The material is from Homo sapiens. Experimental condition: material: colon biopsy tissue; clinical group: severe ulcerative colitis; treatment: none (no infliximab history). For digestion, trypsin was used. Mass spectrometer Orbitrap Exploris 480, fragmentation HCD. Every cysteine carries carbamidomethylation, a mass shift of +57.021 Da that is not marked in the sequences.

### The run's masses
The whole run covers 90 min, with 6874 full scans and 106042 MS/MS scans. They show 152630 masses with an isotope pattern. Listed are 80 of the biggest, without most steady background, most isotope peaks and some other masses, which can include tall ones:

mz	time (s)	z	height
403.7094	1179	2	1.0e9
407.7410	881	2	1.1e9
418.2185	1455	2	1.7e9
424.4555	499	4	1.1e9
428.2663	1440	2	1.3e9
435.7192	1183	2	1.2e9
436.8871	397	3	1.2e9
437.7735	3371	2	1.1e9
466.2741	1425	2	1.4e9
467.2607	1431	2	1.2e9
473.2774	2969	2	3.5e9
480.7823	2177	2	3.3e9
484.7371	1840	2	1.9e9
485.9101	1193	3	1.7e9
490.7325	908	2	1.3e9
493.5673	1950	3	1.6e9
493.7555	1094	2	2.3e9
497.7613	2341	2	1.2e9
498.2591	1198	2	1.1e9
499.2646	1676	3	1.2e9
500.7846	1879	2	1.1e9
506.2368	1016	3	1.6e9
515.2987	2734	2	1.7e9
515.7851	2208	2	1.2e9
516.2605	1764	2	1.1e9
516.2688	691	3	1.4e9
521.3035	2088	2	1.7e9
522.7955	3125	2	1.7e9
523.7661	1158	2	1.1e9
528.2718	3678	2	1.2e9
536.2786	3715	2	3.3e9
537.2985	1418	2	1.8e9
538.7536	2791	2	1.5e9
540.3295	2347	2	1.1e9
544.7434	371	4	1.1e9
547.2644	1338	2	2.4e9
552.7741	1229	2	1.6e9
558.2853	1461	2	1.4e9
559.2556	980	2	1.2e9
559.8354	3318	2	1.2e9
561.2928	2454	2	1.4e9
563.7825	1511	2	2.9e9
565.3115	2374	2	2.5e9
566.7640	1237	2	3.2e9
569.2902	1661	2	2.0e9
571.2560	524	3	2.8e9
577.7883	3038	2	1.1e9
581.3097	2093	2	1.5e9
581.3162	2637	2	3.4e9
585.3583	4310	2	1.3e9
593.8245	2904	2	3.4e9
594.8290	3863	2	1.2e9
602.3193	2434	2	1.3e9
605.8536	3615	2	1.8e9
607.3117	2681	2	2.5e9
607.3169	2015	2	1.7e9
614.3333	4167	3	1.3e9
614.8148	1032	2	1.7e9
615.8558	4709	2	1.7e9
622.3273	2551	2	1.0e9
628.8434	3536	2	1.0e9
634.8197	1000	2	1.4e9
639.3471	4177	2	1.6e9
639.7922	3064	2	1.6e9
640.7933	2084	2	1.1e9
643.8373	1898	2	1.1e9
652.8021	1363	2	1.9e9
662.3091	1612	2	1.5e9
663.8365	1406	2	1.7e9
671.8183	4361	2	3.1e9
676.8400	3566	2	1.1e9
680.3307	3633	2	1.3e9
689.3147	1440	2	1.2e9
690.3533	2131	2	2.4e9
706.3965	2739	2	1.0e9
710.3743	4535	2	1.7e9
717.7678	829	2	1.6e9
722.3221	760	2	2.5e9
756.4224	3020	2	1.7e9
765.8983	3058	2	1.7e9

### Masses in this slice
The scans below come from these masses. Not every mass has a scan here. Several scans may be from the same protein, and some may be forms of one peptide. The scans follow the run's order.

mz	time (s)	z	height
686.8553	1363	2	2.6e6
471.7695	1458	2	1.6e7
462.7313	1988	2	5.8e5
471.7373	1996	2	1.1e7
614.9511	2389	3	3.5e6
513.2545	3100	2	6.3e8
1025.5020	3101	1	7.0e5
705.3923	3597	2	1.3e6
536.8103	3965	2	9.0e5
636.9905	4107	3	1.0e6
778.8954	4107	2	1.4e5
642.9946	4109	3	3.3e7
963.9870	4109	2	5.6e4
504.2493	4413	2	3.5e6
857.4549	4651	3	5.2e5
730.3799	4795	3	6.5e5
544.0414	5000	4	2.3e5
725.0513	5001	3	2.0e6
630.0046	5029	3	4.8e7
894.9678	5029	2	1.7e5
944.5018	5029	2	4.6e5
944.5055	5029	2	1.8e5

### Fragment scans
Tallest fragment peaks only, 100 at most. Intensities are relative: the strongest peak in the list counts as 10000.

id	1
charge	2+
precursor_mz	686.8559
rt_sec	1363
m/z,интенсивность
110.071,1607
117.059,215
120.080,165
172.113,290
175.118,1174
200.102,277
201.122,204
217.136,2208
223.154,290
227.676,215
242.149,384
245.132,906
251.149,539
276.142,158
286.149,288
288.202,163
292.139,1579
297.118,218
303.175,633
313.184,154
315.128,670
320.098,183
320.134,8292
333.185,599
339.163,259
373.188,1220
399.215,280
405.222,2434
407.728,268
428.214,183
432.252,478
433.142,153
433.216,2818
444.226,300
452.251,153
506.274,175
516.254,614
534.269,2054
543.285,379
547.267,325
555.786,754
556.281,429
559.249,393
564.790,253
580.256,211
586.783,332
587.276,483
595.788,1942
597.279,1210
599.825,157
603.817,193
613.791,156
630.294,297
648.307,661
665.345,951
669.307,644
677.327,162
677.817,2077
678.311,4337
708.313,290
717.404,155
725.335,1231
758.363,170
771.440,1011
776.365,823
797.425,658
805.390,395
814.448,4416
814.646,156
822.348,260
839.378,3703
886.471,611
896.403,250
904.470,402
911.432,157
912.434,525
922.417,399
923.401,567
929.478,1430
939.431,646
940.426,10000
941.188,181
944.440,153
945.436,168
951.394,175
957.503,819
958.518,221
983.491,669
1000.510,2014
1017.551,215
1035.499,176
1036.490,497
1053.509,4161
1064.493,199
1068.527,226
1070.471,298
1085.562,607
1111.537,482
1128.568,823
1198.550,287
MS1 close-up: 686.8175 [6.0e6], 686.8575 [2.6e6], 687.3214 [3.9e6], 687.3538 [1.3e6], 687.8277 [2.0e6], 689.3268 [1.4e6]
What each peak is: 175.118 [y1], 333.185 [y3], 432.252 [y4], 717.404 [y6], 814.448 [y7], 407.728 [y7++], 929.478 [y8], 1000.510 [y9], 1128.568 [y10], 564.790 [y10++], 245.132 [b2], 373.188 [b3], 444.226 [b4], 559.249 [b5], 797.425 [y7-NH3], 399.215 [y7-NH3++], 983.491 [y9-NH3], 1111.537 [y10-NH3], 555.786 [y10-H2O++], 556.281 [y10-NH3++], 217.136 [a2], 313.184 [int. LQA], 315.128 [int. QAD], 428.214 [int. LQAD]
Interpretation: MLQADPNK[+43.0058]VSAR
Match probability: 90%
Source protein: RNA-splicing ligase RtcB homolog (RTCB, Q9Y3I0)

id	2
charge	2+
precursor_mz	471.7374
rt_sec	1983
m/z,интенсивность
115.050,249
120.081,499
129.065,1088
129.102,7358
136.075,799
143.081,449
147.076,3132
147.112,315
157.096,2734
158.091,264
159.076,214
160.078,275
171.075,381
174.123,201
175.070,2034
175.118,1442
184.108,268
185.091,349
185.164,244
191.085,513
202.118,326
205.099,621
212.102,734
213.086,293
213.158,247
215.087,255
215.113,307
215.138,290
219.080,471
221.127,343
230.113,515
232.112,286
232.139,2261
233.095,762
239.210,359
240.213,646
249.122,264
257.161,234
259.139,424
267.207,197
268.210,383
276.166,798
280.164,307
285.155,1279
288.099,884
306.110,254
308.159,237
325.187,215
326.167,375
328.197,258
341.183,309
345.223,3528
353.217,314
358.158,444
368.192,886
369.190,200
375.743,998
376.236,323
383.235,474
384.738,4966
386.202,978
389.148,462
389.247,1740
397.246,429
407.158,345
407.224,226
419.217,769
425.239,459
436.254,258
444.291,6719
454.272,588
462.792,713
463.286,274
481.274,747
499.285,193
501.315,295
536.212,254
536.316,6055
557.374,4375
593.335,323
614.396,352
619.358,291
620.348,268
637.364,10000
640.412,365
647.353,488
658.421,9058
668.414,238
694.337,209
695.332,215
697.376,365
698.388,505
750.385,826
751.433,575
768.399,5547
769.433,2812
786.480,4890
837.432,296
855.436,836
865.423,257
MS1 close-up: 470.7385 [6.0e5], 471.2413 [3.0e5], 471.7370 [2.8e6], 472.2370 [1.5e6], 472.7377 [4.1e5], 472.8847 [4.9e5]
What each peak is: 175.118 [y1], 276.166 [y2], 389.247 [y3], 536.316 [y4], 637.364 [y5], 768.399 [y6], 855.436 [y7], 175.070 [b2], 306.110 [b3], 407.158 [b4], 158.091 [y1-NH3], 259.139 [y2-NH3], 619.358 [y5-H2O], 750.385 [y6-H2O], 837.432 [y7-H2O], 419.217 [y7-H2O++], 288.099 [b3-H2O], 389.148 [b4-H2O], 536.212 [b5-H2O], 147.076 [a2], 120.081 [F immonium]
Interpretation: SSMTFLTR
Match probability: 99%
Source protein: RNA-splicing ligase RtcB homolog (RTCB, Q9Y3I0)

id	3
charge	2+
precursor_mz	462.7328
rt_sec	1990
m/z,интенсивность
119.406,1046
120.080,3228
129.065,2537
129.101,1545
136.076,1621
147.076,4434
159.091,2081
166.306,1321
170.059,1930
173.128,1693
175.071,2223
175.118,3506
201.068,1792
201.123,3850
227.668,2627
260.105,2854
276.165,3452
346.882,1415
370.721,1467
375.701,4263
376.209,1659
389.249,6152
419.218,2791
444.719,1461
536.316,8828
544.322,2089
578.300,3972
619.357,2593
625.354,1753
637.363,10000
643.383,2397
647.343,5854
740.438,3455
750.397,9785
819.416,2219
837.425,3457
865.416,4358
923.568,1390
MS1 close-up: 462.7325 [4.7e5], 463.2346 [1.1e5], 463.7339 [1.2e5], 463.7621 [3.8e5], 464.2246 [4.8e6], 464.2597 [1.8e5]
Compared with scan 2, this peptide measures about 18.01 Da lighter. The peaks in common include scan 2's b2, y1, y2, y3 and y4. Moved by the same mass: scan 2's y5 to 619.357, y6 to 750.397, y7 to 837.425.
What each peak is: 175.118 [y1], 276.165 [y2], 389.249 [y3], 536.316 [y4], 619.357 [y5], 750.397 [y6], 375.701 [y6++], 837.425 [y7], 419.218 [y7++], 175.071 [b2], 819.416 [y7-H2O], 147.076 [a2], 120.080 [F immonium]
Interpretation: SSMT[-18.0106]FLTR
Match probability: 65%
Lower-ranked matches: anything else (prob. 35%)
Source protein: RNA-splicing ligase RtcB homolog (RTCB, Q9Y3I0), if the peptide is right

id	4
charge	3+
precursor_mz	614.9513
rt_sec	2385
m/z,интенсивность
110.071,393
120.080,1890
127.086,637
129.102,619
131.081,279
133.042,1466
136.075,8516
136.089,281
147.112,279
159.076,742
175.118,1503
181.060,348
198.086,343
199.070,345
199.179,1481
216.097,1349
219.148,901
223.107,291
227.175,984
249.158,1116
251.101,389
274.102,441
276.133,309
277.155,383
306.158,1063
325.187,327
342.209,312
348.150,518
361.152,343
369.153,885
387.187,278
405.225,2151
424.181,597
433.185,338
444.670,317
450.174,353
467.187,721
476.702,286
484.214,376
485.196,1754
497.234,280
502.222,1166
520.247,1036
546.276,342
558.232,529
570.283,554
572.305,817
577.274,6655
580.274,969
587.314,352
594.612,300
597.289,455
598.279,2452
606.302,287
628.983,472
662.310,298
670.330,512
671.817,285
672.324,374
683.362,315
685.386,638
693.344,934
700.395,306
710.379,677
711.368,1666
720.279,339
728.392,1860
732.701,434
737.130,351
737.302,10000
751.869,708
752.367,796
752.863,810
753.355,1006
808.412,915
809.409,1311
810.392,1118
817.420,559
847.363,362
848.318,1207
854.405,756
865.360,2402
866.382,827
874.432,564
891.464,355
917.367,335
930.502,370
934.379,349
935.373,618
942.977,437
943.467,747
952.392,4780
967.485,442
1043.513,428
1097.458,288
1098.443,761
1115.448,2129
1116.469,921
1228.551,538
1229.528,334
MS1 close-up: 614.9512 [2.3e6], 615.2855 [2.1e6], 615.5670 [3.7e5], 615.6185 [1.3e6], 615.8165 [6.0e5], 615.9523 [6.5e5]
What each peak is: 175.118 [y1], 306.158 [y2], 405.225 [y3], 520.247 [y4], 577.274 [y5], 737.302 [y6], 369.153 [y6++], 865.360 [y7], 433.185 [y7++], 952.392 [y8], 476.702 [y8++], 1115.448 [y9], 558.232 [y9++], 1228.551 [y10], 159.076 [b2], 274.102 [b3], 502.222 [b5], 728.392 [b7], 891.464 [b8], 720.279 [y6-NH3], 424.181 [y7-H2O++], 934.379 [y8-H2O], 935.373 [y8-NH3], 1097.458 [y9-H2O], 1098.443 [y9-NH3], 484.214 [b5-H2O], 485.196 [b5-NH3], 597.289 [b6-H2O], 598.279 [b6-NH3], 710.379 [b7-H2O], 711.368 [b7-NH3], 874.432 [b8-NH3], 131.081 [a2], 700.395 [a7], 198.086 [int. SQ-H2O], 199.179 [int. IL-CO], 216.097 [int. SQ], 223.107 [int. YS-CO], 227.175 [int. IL], 249.158 [int. LY-CO], 251.101 [int. YS], 277.155 [int. LY], 133.042 [C(cam) immonium], 136.075 [Y immonium]
Interpretation: TGDGK[+43.0058]ILYSQCGDVMR
Match probability: 90%
Source protein: Myosin light polypeptide 6 (MYL6, P60660)

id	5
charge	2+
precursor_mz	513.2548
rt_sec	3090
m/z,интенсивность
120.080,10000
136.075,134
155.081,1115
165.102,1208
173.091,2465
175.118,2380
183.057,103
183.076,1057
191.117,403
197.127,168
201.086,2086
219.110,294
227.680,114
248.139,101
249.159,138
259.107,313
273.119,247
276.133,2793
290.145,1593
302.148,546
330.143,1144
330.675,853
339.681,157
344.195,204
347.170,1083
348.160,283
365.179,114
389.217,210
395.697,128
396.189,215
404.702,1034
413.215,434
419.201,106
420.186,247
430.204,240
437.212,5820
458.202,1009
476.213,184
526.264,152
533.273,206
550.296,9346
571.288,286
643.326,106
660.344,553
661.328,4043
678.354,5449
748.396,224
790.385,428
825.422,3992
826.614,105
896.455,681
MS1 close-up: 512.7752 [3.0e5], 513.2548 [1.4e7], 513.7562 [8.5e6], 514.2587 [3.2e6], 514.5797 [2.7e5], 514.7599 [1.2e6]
What each peak is: 175.118 [y1], 290.145 [y2], 437.212 [y3], 550.296 [y4], 678.354 [y5], 339.681 [y5++], 825.422 [y6], 413.215 [y6++], 896.455 [y7], 201.086 [b2], 476.213 [b4], 273.119 [y2-NH3], 419.201 [y3-H2O], 420.186 [y3-NH3], 533.273 [y4-NH3], 660.344 [y5-H2O], 661.328 [y5-NH3], 330.675 [y5-H2O++], 404.702 [y6-NH3++], 183.076 [b2-H2O], 330.143 [b3-H2O], 458.202 [b4-H2O], 571.288 [b5-H2O], 173.091 [a2], 191.117 [int. AF-CO], 219.110 [int. AF], 248.139 [int. FQ-CO], 276.133 [int. FQ], 347.170 [int. AFQ], 389.217 [int. FQL], 120.080 [F immonium]
Interpretation: EAFQLFDR
Match probability: 99%
Source protein: Myosin light polypeptide 6 (MYL6, P60660)

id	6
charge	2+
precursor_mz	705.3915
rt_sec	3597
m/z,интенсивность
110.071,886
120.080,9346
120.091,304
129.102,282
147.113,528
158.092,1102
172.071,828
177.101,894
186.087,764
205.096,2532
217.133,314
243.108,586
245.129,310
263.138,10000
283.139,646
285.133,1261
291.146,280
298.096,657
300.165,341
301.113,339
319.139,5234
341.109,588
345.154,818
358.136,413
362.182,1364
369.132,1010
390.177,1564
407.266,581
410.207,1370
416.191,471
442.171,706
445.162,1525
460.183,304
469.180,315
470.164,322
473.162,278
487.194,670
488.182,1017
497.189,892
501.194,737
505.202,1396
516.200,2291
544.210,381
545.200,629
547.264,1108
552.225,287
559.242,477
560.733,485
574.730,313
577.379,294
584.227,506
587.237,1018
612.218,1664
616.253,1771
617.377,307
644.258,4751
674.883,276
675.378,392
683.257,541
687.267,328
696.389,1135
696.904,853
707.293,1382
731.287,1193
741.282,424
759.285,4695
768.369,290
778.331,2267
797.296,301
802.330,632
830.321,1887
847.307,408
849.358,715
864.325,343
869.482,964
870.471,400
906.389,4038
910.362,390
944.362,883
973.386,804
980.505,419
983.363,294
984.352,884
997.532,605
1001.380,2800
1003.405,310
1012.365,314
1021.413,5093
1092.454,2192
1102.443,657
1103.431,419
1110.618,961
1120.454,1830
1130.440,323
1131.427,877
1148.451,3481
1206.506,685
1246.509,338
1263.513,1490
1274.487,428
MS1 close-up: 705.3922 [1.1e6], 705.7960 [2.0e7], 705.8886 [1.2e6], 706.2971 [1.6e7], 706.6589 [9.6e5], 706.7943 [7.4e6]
What each peak is: 147.113 [y1], 407.266 [y3], 577.379 [y5], 869.482 [y7], 997.532 [y8], 1110.618 [y9], 300.165 [b2], 129.102 [y1-H2O], 980.505 [y8-NH3], 283.139 [b2-NH3], 696.389 [precursor-H2O++], 120.080 [F immonium]
Interpretation: QK[+43.0058]LQYEGIFIK
Match probability: 30%
Lower-ranked matches: [+43.0058]-QKLQYEGIFIK (prob. 10%); anything else (prob. 60%)
Source protein: Splicing factor 3A subunit 1 (SF3A1, Q15459), if the peptide is right

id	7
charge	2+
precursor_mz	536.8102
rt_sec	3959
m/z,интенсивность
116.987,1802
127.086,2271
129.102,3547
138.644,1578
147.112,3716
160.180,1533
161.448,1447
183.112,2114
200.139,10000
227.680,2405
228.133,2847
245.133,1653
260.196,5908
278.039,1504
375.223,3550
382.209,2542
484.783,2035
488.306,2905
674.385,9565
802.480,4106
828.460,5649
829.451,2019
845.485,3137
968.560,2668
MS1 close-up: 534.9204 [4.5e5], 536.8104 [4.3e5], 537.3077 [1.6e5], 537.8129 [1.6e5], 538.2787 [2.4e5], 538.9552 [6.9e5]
What each peak is: no assignments
Interpretation: no reliable match

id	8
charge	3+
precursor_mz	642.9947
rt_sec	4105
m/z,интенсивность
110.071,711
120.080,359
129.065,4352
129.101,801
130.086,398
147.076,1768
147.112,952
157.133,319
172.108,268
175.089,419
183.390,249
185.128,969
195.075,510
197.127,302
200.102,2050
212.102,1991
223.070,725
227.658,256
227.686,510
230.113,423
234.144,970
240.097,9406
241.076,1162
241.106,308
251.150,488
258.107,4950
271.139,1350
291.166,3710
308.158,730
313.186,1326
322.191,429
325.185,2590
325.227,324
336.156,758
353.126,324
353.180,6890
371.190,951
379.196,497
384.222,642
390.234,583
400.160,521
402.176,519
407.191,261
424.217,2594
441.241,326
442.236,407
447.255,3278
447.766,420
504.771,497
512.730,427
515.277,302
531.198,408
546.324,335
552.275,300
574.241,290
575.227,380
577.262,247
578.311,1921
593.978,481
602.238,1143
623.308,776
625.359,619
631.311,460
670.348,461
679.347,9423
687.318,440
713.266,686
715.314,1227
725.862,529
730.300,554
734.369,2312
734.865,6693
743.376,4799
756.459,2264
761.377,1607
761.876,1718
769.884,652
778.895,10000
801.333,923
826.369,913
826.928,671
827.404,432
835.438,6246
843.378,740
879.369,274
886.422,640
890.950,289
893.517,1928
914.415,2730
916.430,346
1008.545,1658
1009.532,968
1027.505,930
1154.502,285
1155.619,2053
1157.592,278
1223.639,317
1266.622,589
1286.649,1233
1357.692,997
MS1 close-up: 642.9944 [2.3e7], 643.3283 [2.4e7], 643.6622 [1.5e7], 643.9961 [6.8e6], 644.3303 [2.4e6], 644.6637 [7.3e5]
What each peak is: 147.112 [y1], 234.144 [y2], 291.166 [y3], 390.234 [y4], 447.255 [y5], 546.324 [y6], 322.191 [y7++], 756.459 [y8], 893.517 [y9], 1008.545 [y10], 504.771 [y10++], 1155.619 [y11], 578.311 [y11++], 1286.649 [y12], 1357.692 [y13], 679.347 [y13++], 743.376 [y14++], 778.895 [y15++], 835.438 [y16++], 258.107 [b2], 371.190 [b3], 129.101 [y1-H2O], 130.086 [y1-NH3], 625.359 [y7-H2O], 313.186 [y7-H2O++], 670.348 [y13-H2O++], 734.369 [y14-H2O++], 734.865 [y14-NH3++], 769.884 [y15-H2O++], 826.928 [y16-NH3++], 240.097 [b2-H2O], 353.180 [b3-H2O], 424.217 [b4-H2O], 552.275 [b5-H2O], 623.308 [b6-H2O], 1154.502 [b10-NH3], 577.262 [b10-H2O++], 230.113 [a2], 157.133 [int. LA-CO], 172.108 [int. AQ-CO], 185.128 [int. LA], 197.127 [int. PV], 200.102 [int. AQ], 251.150 [int. HI], 271.139 [int. AQA], 384.222 [int. LAQA], 400.160 [int. FDH], 402.176 [int. AQAM], 441.241 [int. QLAQ], 531.198 [int. MFDH], 110.071 [H immonium], 120.080 [F immonium]
Interpretation: EQLAQAMFDHIPVGVGSK
Match probability: 99%
Source protein: RNA-splicing ligase RtcB homolog (RTCB, Q9Y3I0)

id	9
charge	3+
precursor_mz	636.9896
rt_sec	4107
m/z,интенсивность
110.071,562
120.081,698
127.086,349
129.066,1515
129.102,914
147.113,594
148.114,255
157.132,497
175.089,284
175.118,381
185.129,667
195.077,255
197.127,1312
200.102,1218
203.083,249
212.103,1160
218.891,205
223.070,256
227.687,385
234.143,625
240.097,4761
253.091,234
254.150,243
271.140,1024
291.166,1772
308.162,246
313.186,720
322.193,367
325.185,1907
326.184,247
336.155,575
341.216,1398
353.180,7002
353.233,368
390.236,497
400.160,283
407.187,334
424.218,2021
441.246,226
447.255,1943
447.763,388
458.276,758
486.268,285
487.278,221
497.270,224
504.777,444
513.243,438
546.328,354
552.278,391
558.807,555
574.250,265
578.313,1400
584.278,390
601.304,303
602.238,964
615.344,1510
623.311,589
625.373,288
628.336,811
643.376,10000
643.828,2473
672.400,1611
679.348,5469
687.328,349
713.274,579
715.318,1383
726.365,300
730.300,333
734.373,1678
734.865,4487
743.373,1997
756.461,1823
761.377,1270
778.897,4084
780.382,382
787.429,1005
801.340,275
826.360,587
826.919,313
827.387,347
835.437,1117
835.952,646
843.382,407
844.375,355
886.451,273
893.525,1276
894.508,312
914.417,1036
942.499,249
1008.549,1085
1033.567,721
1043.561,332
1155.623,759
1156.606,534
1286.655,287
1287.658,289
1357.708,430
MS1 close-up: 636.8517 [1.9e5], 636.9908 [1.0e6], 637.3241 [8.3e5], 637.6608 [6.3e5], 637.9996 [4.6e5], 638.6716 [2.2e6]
Compared with scan 8, this peptide measures about 18.02 Da lighter. Recurring here: that scan's y11, y11++, y12, y13, y13++, y14++, y15++ and y16++. Moved by the same mass: that scan's b2 to 240.097, b3 to 353.180.
What each peak is: 147.113 [y1], 234.143 [y2], 291.166 [y3], 390.236 [y4], 447.255 [y5], 546.328 [y6], 643.376 [y7], 322.193 [y7++], 756.461 [y8], 893.525 [y9], 1008.549 [y10], 504.777 [y10++], 1155.623 [y11], 578.313 [y11++], 1286.655 [y12], 643.828 [y12++], 1357.708 [y13], 679.348 [y13++], 743.373 [y14++], 778.897 [y15++], 835.437 [y16++], 240.097 [b2], 353.180 [b3], 424.218 [b4], 552.278 [b5], 623.311 [b6], 129.102 [y1-H2O], 625.373 [y7-H2O], 313.186 [y7-H2O++], 734.373 [y14-H2O++], 734.865 [y14-NH3++], 826.919 [y16-NH3++], 223.070 [b2-NH3], 336.155 [b3-NH3], 407.187 [b4-NH3], 212.103 [a2], 325.185 [a3], 157.132 [int. LA-CO], 175.089 [int. AM-CO], 185.129 [int. LA], 197.127 [int. PV], 200.102 [int. AQ], 203.083 [int. AM], 253.091 [int. DH], 254.150 [int. PVG], 271.140 [int. AQA], 400.160 [int. FDH], 441.246 [int. QLAQ], 497.270 [int. PVGVGS], 513.243 [int. FDHI], 110.071 [H immonium], 120.081 [F immonium], 1287.658 [y12 iso1]
Interpretation: [-18.0106]-EQLAQAMFDHIPVGVGSK
Match probability: 75%
Lower-ranked matches: anything else (prob. 25%)
Source protein: RNA-splicing ligase RtcB homolog (RTCB, Q9Y3I0), if the peptide is right

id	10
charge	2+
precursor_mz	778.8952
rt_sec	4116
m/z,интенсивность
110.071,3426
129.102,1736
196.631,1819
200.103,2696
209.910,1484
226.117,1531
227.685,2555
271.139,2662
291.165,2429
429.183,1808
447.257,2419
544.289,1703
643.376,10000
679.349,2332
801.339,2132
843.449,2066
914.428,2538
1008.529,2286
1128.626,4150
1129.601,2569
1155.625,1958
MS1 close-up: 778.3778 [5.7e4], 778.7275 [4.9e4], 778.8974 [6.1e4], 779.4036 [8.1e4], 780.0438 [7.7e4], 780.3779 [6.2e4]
Compared with scan 8, the neutral mass is about 370.19 Da lighter. The peaks in common include scan 8's y3, y5, y10, y11 and y13++.
What each peak is: 291.165 [y3], 447.257 [y5], 643.376 [y7], 1008.529 [y10], 1155.625 [y11], 679.349 [y13++], 200.103 [b2], 271.139 [b3], 801.339 [b7], 914.428 [b8], 129.102 [y1-H2O], 110.071 [H immonium]
Interpretation: AQAMFDHIPVGVGSK
Match probability: 99%
Source protein: RNA-splicing ligase RtcB homolog (RTCB, Q9Y3I0)

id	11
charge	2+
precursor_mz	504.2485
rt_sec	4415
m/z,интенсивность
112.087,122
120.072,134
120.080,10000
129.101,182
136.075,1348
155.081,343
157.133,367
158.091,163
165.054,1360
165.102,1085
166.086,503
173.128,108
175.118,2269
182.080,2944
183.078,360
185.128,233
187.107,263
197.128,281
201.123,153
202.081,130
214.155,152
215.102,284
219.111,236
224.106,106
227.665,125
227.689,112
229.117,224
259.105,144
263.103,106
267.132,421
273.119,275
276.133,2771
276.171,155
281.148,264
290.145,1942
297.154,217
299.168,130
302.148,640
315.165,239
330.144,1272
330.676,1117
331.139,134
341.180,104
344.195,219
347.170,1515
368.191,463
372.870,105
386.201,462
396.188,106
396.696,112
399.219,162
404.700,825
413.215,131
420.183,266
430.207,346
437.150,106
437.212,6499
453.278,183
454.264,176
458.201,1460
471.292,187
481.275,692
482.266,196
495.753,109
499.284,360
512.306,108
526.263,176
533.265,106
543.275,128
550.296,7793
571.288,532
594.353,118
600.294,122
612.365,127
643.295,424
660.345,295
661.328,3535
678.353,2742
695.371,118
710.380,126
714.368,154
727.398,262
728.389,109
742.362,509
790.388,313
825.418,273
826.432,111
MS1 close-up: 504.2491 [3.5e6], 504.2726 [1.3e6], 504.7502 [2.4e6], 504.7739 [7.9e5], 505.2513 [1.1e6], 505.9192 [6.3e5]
Against scan 5, the neutral mass is about 18.01 Da lighter. The peaks in common include scan 5's y1, y2, y3, y4, y5, y6 and y6++. Shifted by that mass: scan 5's b2 to 183.078, b4 to 458.201.
What each peak is: 175.118 [y1], 290.145 [y2], 437.212 [y3], 550.296 [y4], 678.353 [y5], 825.418 [y6], 413.215 [y6++], 183.078 [b2], 330.144 [b3], 458.201 [b4], 571.288 [b5], 158.091 [y1-NH3], 273.119 [y2-NH3], 420.183 [y3-NH3], 533.265 [y4-NH3], 660.345 [y5-H2O], 661.328 [y5-NH3], 330.676 [y5-H2O++], 404.700 [y6-NH3++], 155.081 [a2], 302.148 [a3], 430.207 [a4], 219.111 [int. AF], 263.103 [int. FD], 276.133 [int. FQ], 347.170 [int. AFQ], 112.087 [R-NH3 immonium], 120.080 [F immonium]
Interpretation: [-18.0106]-EAFQLFDR
Match probability: 75%
Lower-ranked matches: anything else (prob. 25%)
Source protein: Myosin light polypeptide 6 (MYL6, P60660), if the peptide is right

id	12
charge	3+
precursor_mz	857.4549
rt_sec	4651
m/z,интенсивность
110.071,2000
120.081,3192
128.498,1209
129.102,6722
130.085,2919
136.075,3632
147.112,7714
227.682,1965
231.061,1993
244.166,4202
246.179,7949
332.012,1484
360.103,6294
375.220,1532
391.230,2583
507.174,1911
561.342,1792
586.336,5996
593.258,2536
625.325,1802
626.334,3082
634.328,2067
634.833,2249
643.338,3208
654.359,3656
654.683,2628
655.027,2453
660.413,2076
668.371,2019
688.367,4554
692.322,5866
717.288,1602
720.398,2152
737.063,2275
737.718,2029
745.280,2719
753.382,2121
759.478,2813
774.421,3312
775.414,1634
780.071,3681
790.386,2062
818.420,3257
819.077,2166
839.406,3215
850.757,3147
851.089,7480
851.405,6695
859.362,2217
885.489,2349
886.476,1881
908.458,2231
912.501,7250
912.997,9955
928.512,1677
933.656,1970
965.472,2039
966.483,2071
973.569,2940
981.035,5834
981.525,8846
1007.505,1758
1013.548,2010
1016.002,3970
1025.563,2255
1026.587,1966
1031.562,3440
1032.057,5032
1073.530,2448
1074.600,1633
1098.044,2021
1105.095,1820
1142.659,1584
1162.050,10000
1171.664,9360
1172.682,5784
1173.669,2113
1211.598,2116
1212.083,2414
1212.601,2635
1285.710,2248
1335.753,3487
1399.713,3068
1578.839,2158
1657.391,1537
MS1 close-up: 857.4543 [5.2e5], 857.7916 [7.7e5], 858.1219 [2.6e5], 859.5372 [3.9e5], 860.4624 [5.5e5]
What each peak is: 147.112 [y1], 244.166 [y2], 391.230 [y3], 561.342 [y5], 660.413 [y6], 759.478 [y7], 973.569 [y9], 1074.600 [y10], 1171.664 [y11], 586.336 [y11++], 1285.710 [y12], 625.325 [b6], 885.489 [b8], 1013.548 [b9], 643.338 [b12++], 1399.713 [b13], 129.102 [y1-H2O], 130.085 [y1-NH3], 908.458 [y17-NH3++], 720.398 [b7-H2O], 634.328 [b12-H2O++], 790.386 [b15-H2O++], 120.081 [F immonium], 634.833 [b12-H2O++ iso1]
Interpretation: EGNKPVLFQGNTNPTDVVVAVFPK
Match probability: 99%
Source protein: Neuropilin-1 (NRP1, O14786)

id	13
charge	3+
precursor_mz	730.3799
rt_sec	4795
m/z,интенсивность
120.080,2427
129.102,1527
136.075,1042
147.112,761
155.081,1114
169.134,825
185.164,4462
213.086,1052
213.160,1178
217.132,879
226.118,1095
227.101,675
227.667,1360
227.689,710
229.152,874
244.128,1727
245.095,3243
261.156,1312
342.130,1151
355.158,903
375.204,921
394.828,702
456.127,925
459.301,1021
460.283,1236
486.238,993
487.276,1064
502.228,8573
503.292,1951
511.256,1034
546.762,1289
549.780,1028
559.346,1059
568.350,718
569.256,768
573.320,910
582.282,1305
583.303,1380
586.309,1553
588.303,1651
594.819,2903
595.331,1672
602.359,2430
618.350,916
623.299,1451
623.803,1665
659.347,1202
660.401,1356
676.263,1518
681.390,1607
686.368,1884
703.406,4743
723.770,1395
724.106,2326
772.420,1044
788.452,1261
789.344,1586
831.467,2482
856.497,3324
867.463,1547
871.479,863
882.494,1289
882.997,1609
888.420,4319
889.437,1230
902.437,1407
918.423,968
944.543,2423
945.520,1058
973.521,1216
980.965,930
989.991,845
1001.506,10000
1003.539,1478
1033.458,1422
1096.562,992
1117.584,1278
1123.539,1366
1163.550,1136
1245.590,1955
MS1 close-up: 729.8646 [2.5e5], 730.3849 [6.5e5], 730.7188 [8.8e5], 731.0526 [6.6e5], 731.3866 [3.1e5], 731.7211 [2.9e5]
What each peak is: 147.112 [y1], 261.156 [y2], 503.292 [y4], 602.359 [y5], 703.406 [y6], 831.467 [y7], 944.543 [y8], 594.819 [y10++], 213.160 [b2], 888.420 [b7], 1001.506 [b8], 549.780 [b9++], 1245.590 [b10], 623.299 [b10++], 129.102 [y1-H2O], 244.128 [y2-NH3], 586.309 [y10-NH3++], 185.164 [a2], 486.238 [int. PM[+15.9949]LQ], 120.080 [F immonium], 623.803 [b10++ iso1]
Interpretation: VLDFEHFLPM[+15.9949]LQTVAK[+43.0058]NK
Match probability: 85%
Lower-ranked matches: anything else (prob. 15%)
Source protein: Myosin light polypeptide 6 (MYL6, P60660)

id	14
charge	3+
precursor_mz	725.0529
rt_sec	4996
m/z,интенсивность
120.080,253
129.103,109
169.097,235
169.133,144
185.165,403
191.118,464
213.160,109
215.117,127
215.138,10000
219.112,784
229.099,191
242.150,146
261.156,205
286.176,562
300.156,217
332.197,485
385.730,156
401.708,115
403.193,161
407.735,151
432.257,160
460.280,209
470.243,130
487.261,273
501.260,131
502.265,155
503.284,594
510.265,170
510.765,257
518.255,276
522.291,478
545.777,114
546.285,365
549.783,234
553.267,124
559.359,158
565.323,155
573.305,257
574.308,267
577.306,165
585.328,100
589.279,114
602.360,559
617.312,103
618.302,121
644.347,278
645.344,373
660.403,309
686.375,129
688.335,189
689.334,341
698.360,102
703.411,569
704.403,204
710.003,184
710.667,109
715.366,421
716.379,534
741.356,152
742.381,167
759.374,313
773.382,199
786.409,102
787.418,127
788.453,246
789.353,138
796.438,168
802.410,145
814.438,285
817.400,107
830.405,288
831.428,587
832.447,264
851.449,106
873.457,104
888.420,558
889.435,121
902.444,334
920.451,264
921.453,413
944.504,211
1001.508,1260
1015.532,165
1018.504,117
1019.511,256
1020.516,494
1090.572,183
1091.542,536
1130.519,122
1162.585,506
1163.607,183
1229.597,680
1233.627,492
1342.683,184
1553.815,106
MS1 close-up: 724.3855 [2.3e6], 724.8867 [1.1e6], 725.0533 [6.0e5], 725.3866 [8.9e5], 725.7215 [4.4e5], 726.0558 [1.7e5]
Compared with scan 13, the neutral mass is about 15.98 Da lighter. The peaks in common include scan 13's b2, b7, b8, b9++, y2, y5 and y6. Moved by the same mass: that scan's b10 to 1229.597.
What each peak is: 261.156 [y2], 432.257 [y3], 602.360 [y5], 703.411 [y6], 213.160 [b2], 741.356 [b6], 888.420 [b7], 1001.508 [b8], 501.260 [b8++], 549.783 [b9++], 1229.597 [b10], 1342.683 [b11], 786.409 [b13++], 129.103 [y1-H2O], 585.328 [y5-NH3], 686.375 [y6-NH3], 814.438 [y7-NH3], 185.165 [a2], 120.080 [F immonium]
Interpretation: VLDFEHFLPMLQTVAK[+43.0058]NK
Match probability: 90%
Source protein: Myosin light polypeptide 6 (MYL6, P60660)

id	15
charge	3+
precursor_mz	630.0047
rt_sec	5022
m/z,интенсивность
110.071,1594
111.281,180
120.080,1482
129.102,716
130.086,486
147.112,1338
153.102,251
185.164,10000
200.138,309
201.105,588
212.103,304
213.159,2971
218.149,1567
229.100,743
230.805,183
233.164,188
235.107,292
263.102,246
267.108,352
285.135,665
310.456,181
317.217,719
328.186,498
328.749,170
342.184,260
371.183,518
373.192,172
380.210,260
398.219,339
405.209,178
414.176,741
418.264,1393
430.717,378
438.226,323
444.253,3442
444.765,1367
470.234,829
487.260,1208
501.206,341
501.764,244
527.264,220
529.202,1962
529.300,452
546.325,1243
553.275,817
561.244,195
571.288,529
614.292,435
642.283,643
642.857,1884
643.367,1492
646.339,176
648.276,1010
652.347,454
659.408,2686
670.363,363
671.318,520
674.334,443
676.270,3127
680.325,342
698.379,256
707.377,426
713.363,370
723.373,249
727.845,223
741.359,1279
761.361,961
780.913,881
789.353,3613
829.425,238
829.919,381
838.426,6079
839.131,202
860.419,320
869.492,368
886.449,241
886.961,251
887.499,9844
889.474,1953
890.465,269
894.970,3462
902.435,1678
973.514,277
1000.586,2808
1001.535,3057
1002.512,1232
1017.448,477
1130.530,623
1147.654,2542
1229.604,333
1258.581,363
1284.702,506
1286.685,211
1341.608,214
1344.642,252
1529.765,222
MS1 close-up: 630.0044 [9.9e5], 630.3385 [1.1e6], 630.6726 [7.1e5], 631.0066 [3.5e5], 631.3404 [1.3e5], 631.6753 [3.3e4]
Compared with scan 14, this peptide measures about 285.14 Da lighter. Shared peaks include that scan's b2, b6 and b10. Moved by the same mass: scan 14's y3 to 147.112 (y1 here), y5 to 317.217 (y3 here), y6 to 418.264 (y4 here).
What each peak is: 147.112 [y1], 218.149 [y2], 317.217 [y3], 418.264 [y4], 546.325 [y5], 659.408 [y6], 887.499 [y8], 444.253 [y8++], 1000.586 [y9], 1147.654 [y10], 1284.702 [y11], 642.857 [y11++], 707.377 [y12++], 780.913 [y13++], 838.426 [y14++], 894.970 [y15++], 213.159 [b2], 328.186 [b3], 741.359 [b6], 371.183 [b6++], 1229.604 [b10], 129.102 [y1-H2O], 130.086 [y1-NH3], 200.138 [y2-H2O], 529.300 [y5-NH3], 869.492 [y8-H2O], 698.379 [y12-H2O++], 829.425 [y14-H2O++], 829.919 [y14-NH3++], 886.449 [y15-NH3++], 185.164 [a2], 713.363 [a6], 201.105 [int. PM-CO], 229.100 [int. PM], 235.107 [int. DF-CO], 263.102 [int. DF], 267.108 [int. EH], 285.135 [int. HF], 342.184 [int. LPM], 373.192 [int. MLQ], 398.219 [int. HFL], 414.176 [int. FEH], 529.202 [int. DFEH], 561.244 [int. FEHF], 571.288 [int. PMLQT], 110.071 [H immonium], 120.080 [F immonium]
Interpretation: VLDFEHFLPMLQTVAK
Match probability: 99%
Source protein: Myosin light polypeptide 6 (MYL6, P60660)

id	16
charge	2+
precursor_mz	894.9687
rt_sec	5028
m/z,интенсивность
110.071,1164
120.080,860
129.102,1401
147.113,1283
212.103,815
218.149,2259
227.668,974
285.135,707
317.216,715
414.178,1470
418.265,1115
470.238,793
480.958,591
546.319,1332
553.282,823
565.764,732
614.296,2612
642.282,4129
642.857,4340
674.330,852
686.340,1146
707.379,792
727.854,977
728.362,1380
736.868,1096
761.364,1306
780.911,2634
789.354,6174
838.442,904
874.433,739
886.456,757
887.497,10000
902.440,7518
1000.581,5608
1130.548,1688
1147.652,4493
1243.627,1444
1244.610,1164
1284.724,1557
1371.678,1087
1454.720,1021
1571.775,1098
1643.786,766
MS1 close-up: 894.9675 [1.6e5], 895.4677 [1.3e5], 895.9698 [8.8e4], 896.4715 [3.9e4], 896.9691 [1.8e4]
Relative to scan 15, this peptide measures about 99.07 Da lighter. The two peak together, so the shorter may have broken off the longer in the ion source. Recurring here: scan 15's y8, y9, y10, y11, y11++, y12++, y13++ and y14++. Shifted by that mass: scan 15's b6 to 642.282 (b5 here), b10 to 1130.548 (b9 here).
What each peak is: 147.113 [y1], 218.149 [y2], 317.216 [y3], 418.265 [y4], 546.319 [y5], 887.497 [y8], 1000.581 [y9], 1147.652 [y10], 1284.724 [y11], 642.857 [y11++], 707.379 [y12++], 780.911 [y13++], 838.442 [y14++], 642.282 [b5], 789.354 [b6], 902.440 [b7], 1130.548 [b9], 565.764 [b9++], 1243.627 [b10], 1371.678 [b11], 686.340 [b11++], 736.868 [b12++], 1571.775 [b13], 129.102 [y1-H2O], 1454.720 [b12-H2O], 727.854 [b12-H2O++], 728.362 [b12-NH3++], 614.296 [a5], 761.364 [a6], 886.456 [precursor-NH3++], 285.135 [int. HF], 414.178 [int. FEH], 110.071 [H immonium], 120.080 [F immonium]
Interpretation: LDFEHFLPMLQTVAK
Match probability: 99%
Source protein: Myosin light polypeptide 6 (MYL6, P60660)

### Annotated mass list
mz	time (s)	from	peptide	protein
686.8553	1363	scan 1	MLQADPNK[+43.0058]VSAR	RTCB
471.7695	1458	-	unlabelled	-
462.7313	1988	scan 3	SSMT[-18.0106]FLTR (uncertain)	RTCB, if the peptide is right
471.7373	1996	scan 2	SSMTFLTR	RTCB
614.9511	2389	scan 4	TGDGK[+43.0058]ILYSQCGDVMR	MYL6
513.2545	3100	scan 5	EAFQLFDR	MYL6
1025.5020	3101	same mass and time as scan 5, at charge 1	EAFQLFDR	MYL6
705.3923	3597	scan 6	QK[+43.0058]LQYEGIFIK (only a guess)	SF3A1, if the peptide is right
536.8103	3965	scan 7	unlabelled	-
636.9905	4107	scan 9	[-18.0106]-EQLAQAMFDHIPVGVGSK (uncertain)	RTCB, if the peptide is right
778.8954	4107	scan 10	AQAMFDHIPVGVGSK	RTCB
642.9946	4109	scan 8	EQLAQAMFDHIPVGVGSK	RTCB
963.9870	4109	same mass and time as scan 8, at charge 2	EQLAQAMFDHIPVGVGSK	RTCB
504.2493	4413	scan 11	[-18.0106]-EAFQLFDR (uncertain)	MYL6, if the peptide is right
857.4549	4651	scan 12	EGNKPVLFQGNTNPTDVVVAVFPK	NRP1
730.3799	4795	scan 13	VLDFEHFLPM[+15.9949]LQTVAK[+43.0058]NK	MYL6
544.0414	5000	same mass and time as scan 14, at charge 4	VLDFEHFLPMLQTVAK[+43.0058]NK	MYL6
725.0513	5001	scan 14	VLDFEHFLPMLQTVAK[+43.0058]NK	MYL6
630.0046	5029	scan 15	VLDFEHFLPMLQTVAK	MYL6
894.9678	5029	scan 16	LDFEHFLPMLQTVAK	MYL6
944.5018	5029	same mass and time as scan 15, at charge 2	VLDFEHFLPMLQTVAK	MYL6
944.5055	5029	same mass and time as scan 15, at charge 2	VLDFEHFLPMLQTVAK	MYL6

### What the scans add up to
- Scans 1, 2, 8 and 10: 4 peptides of RNA-splicing ligase RtcB homolog (RTCB, Q9Y3I0). These scans cover residues 141-158, 199-210 and 322-329 of its 505 residues. Scans 3 and 9 may belong here too.
- Scans 4, 5, 13, 14, 15 and 16: 5 peptides of Myosin light polypeptide 6 (MYL6, P60660). These scans cover residues 14-37 and 64-81 of its 151 residues. Scan 11 may belong here too.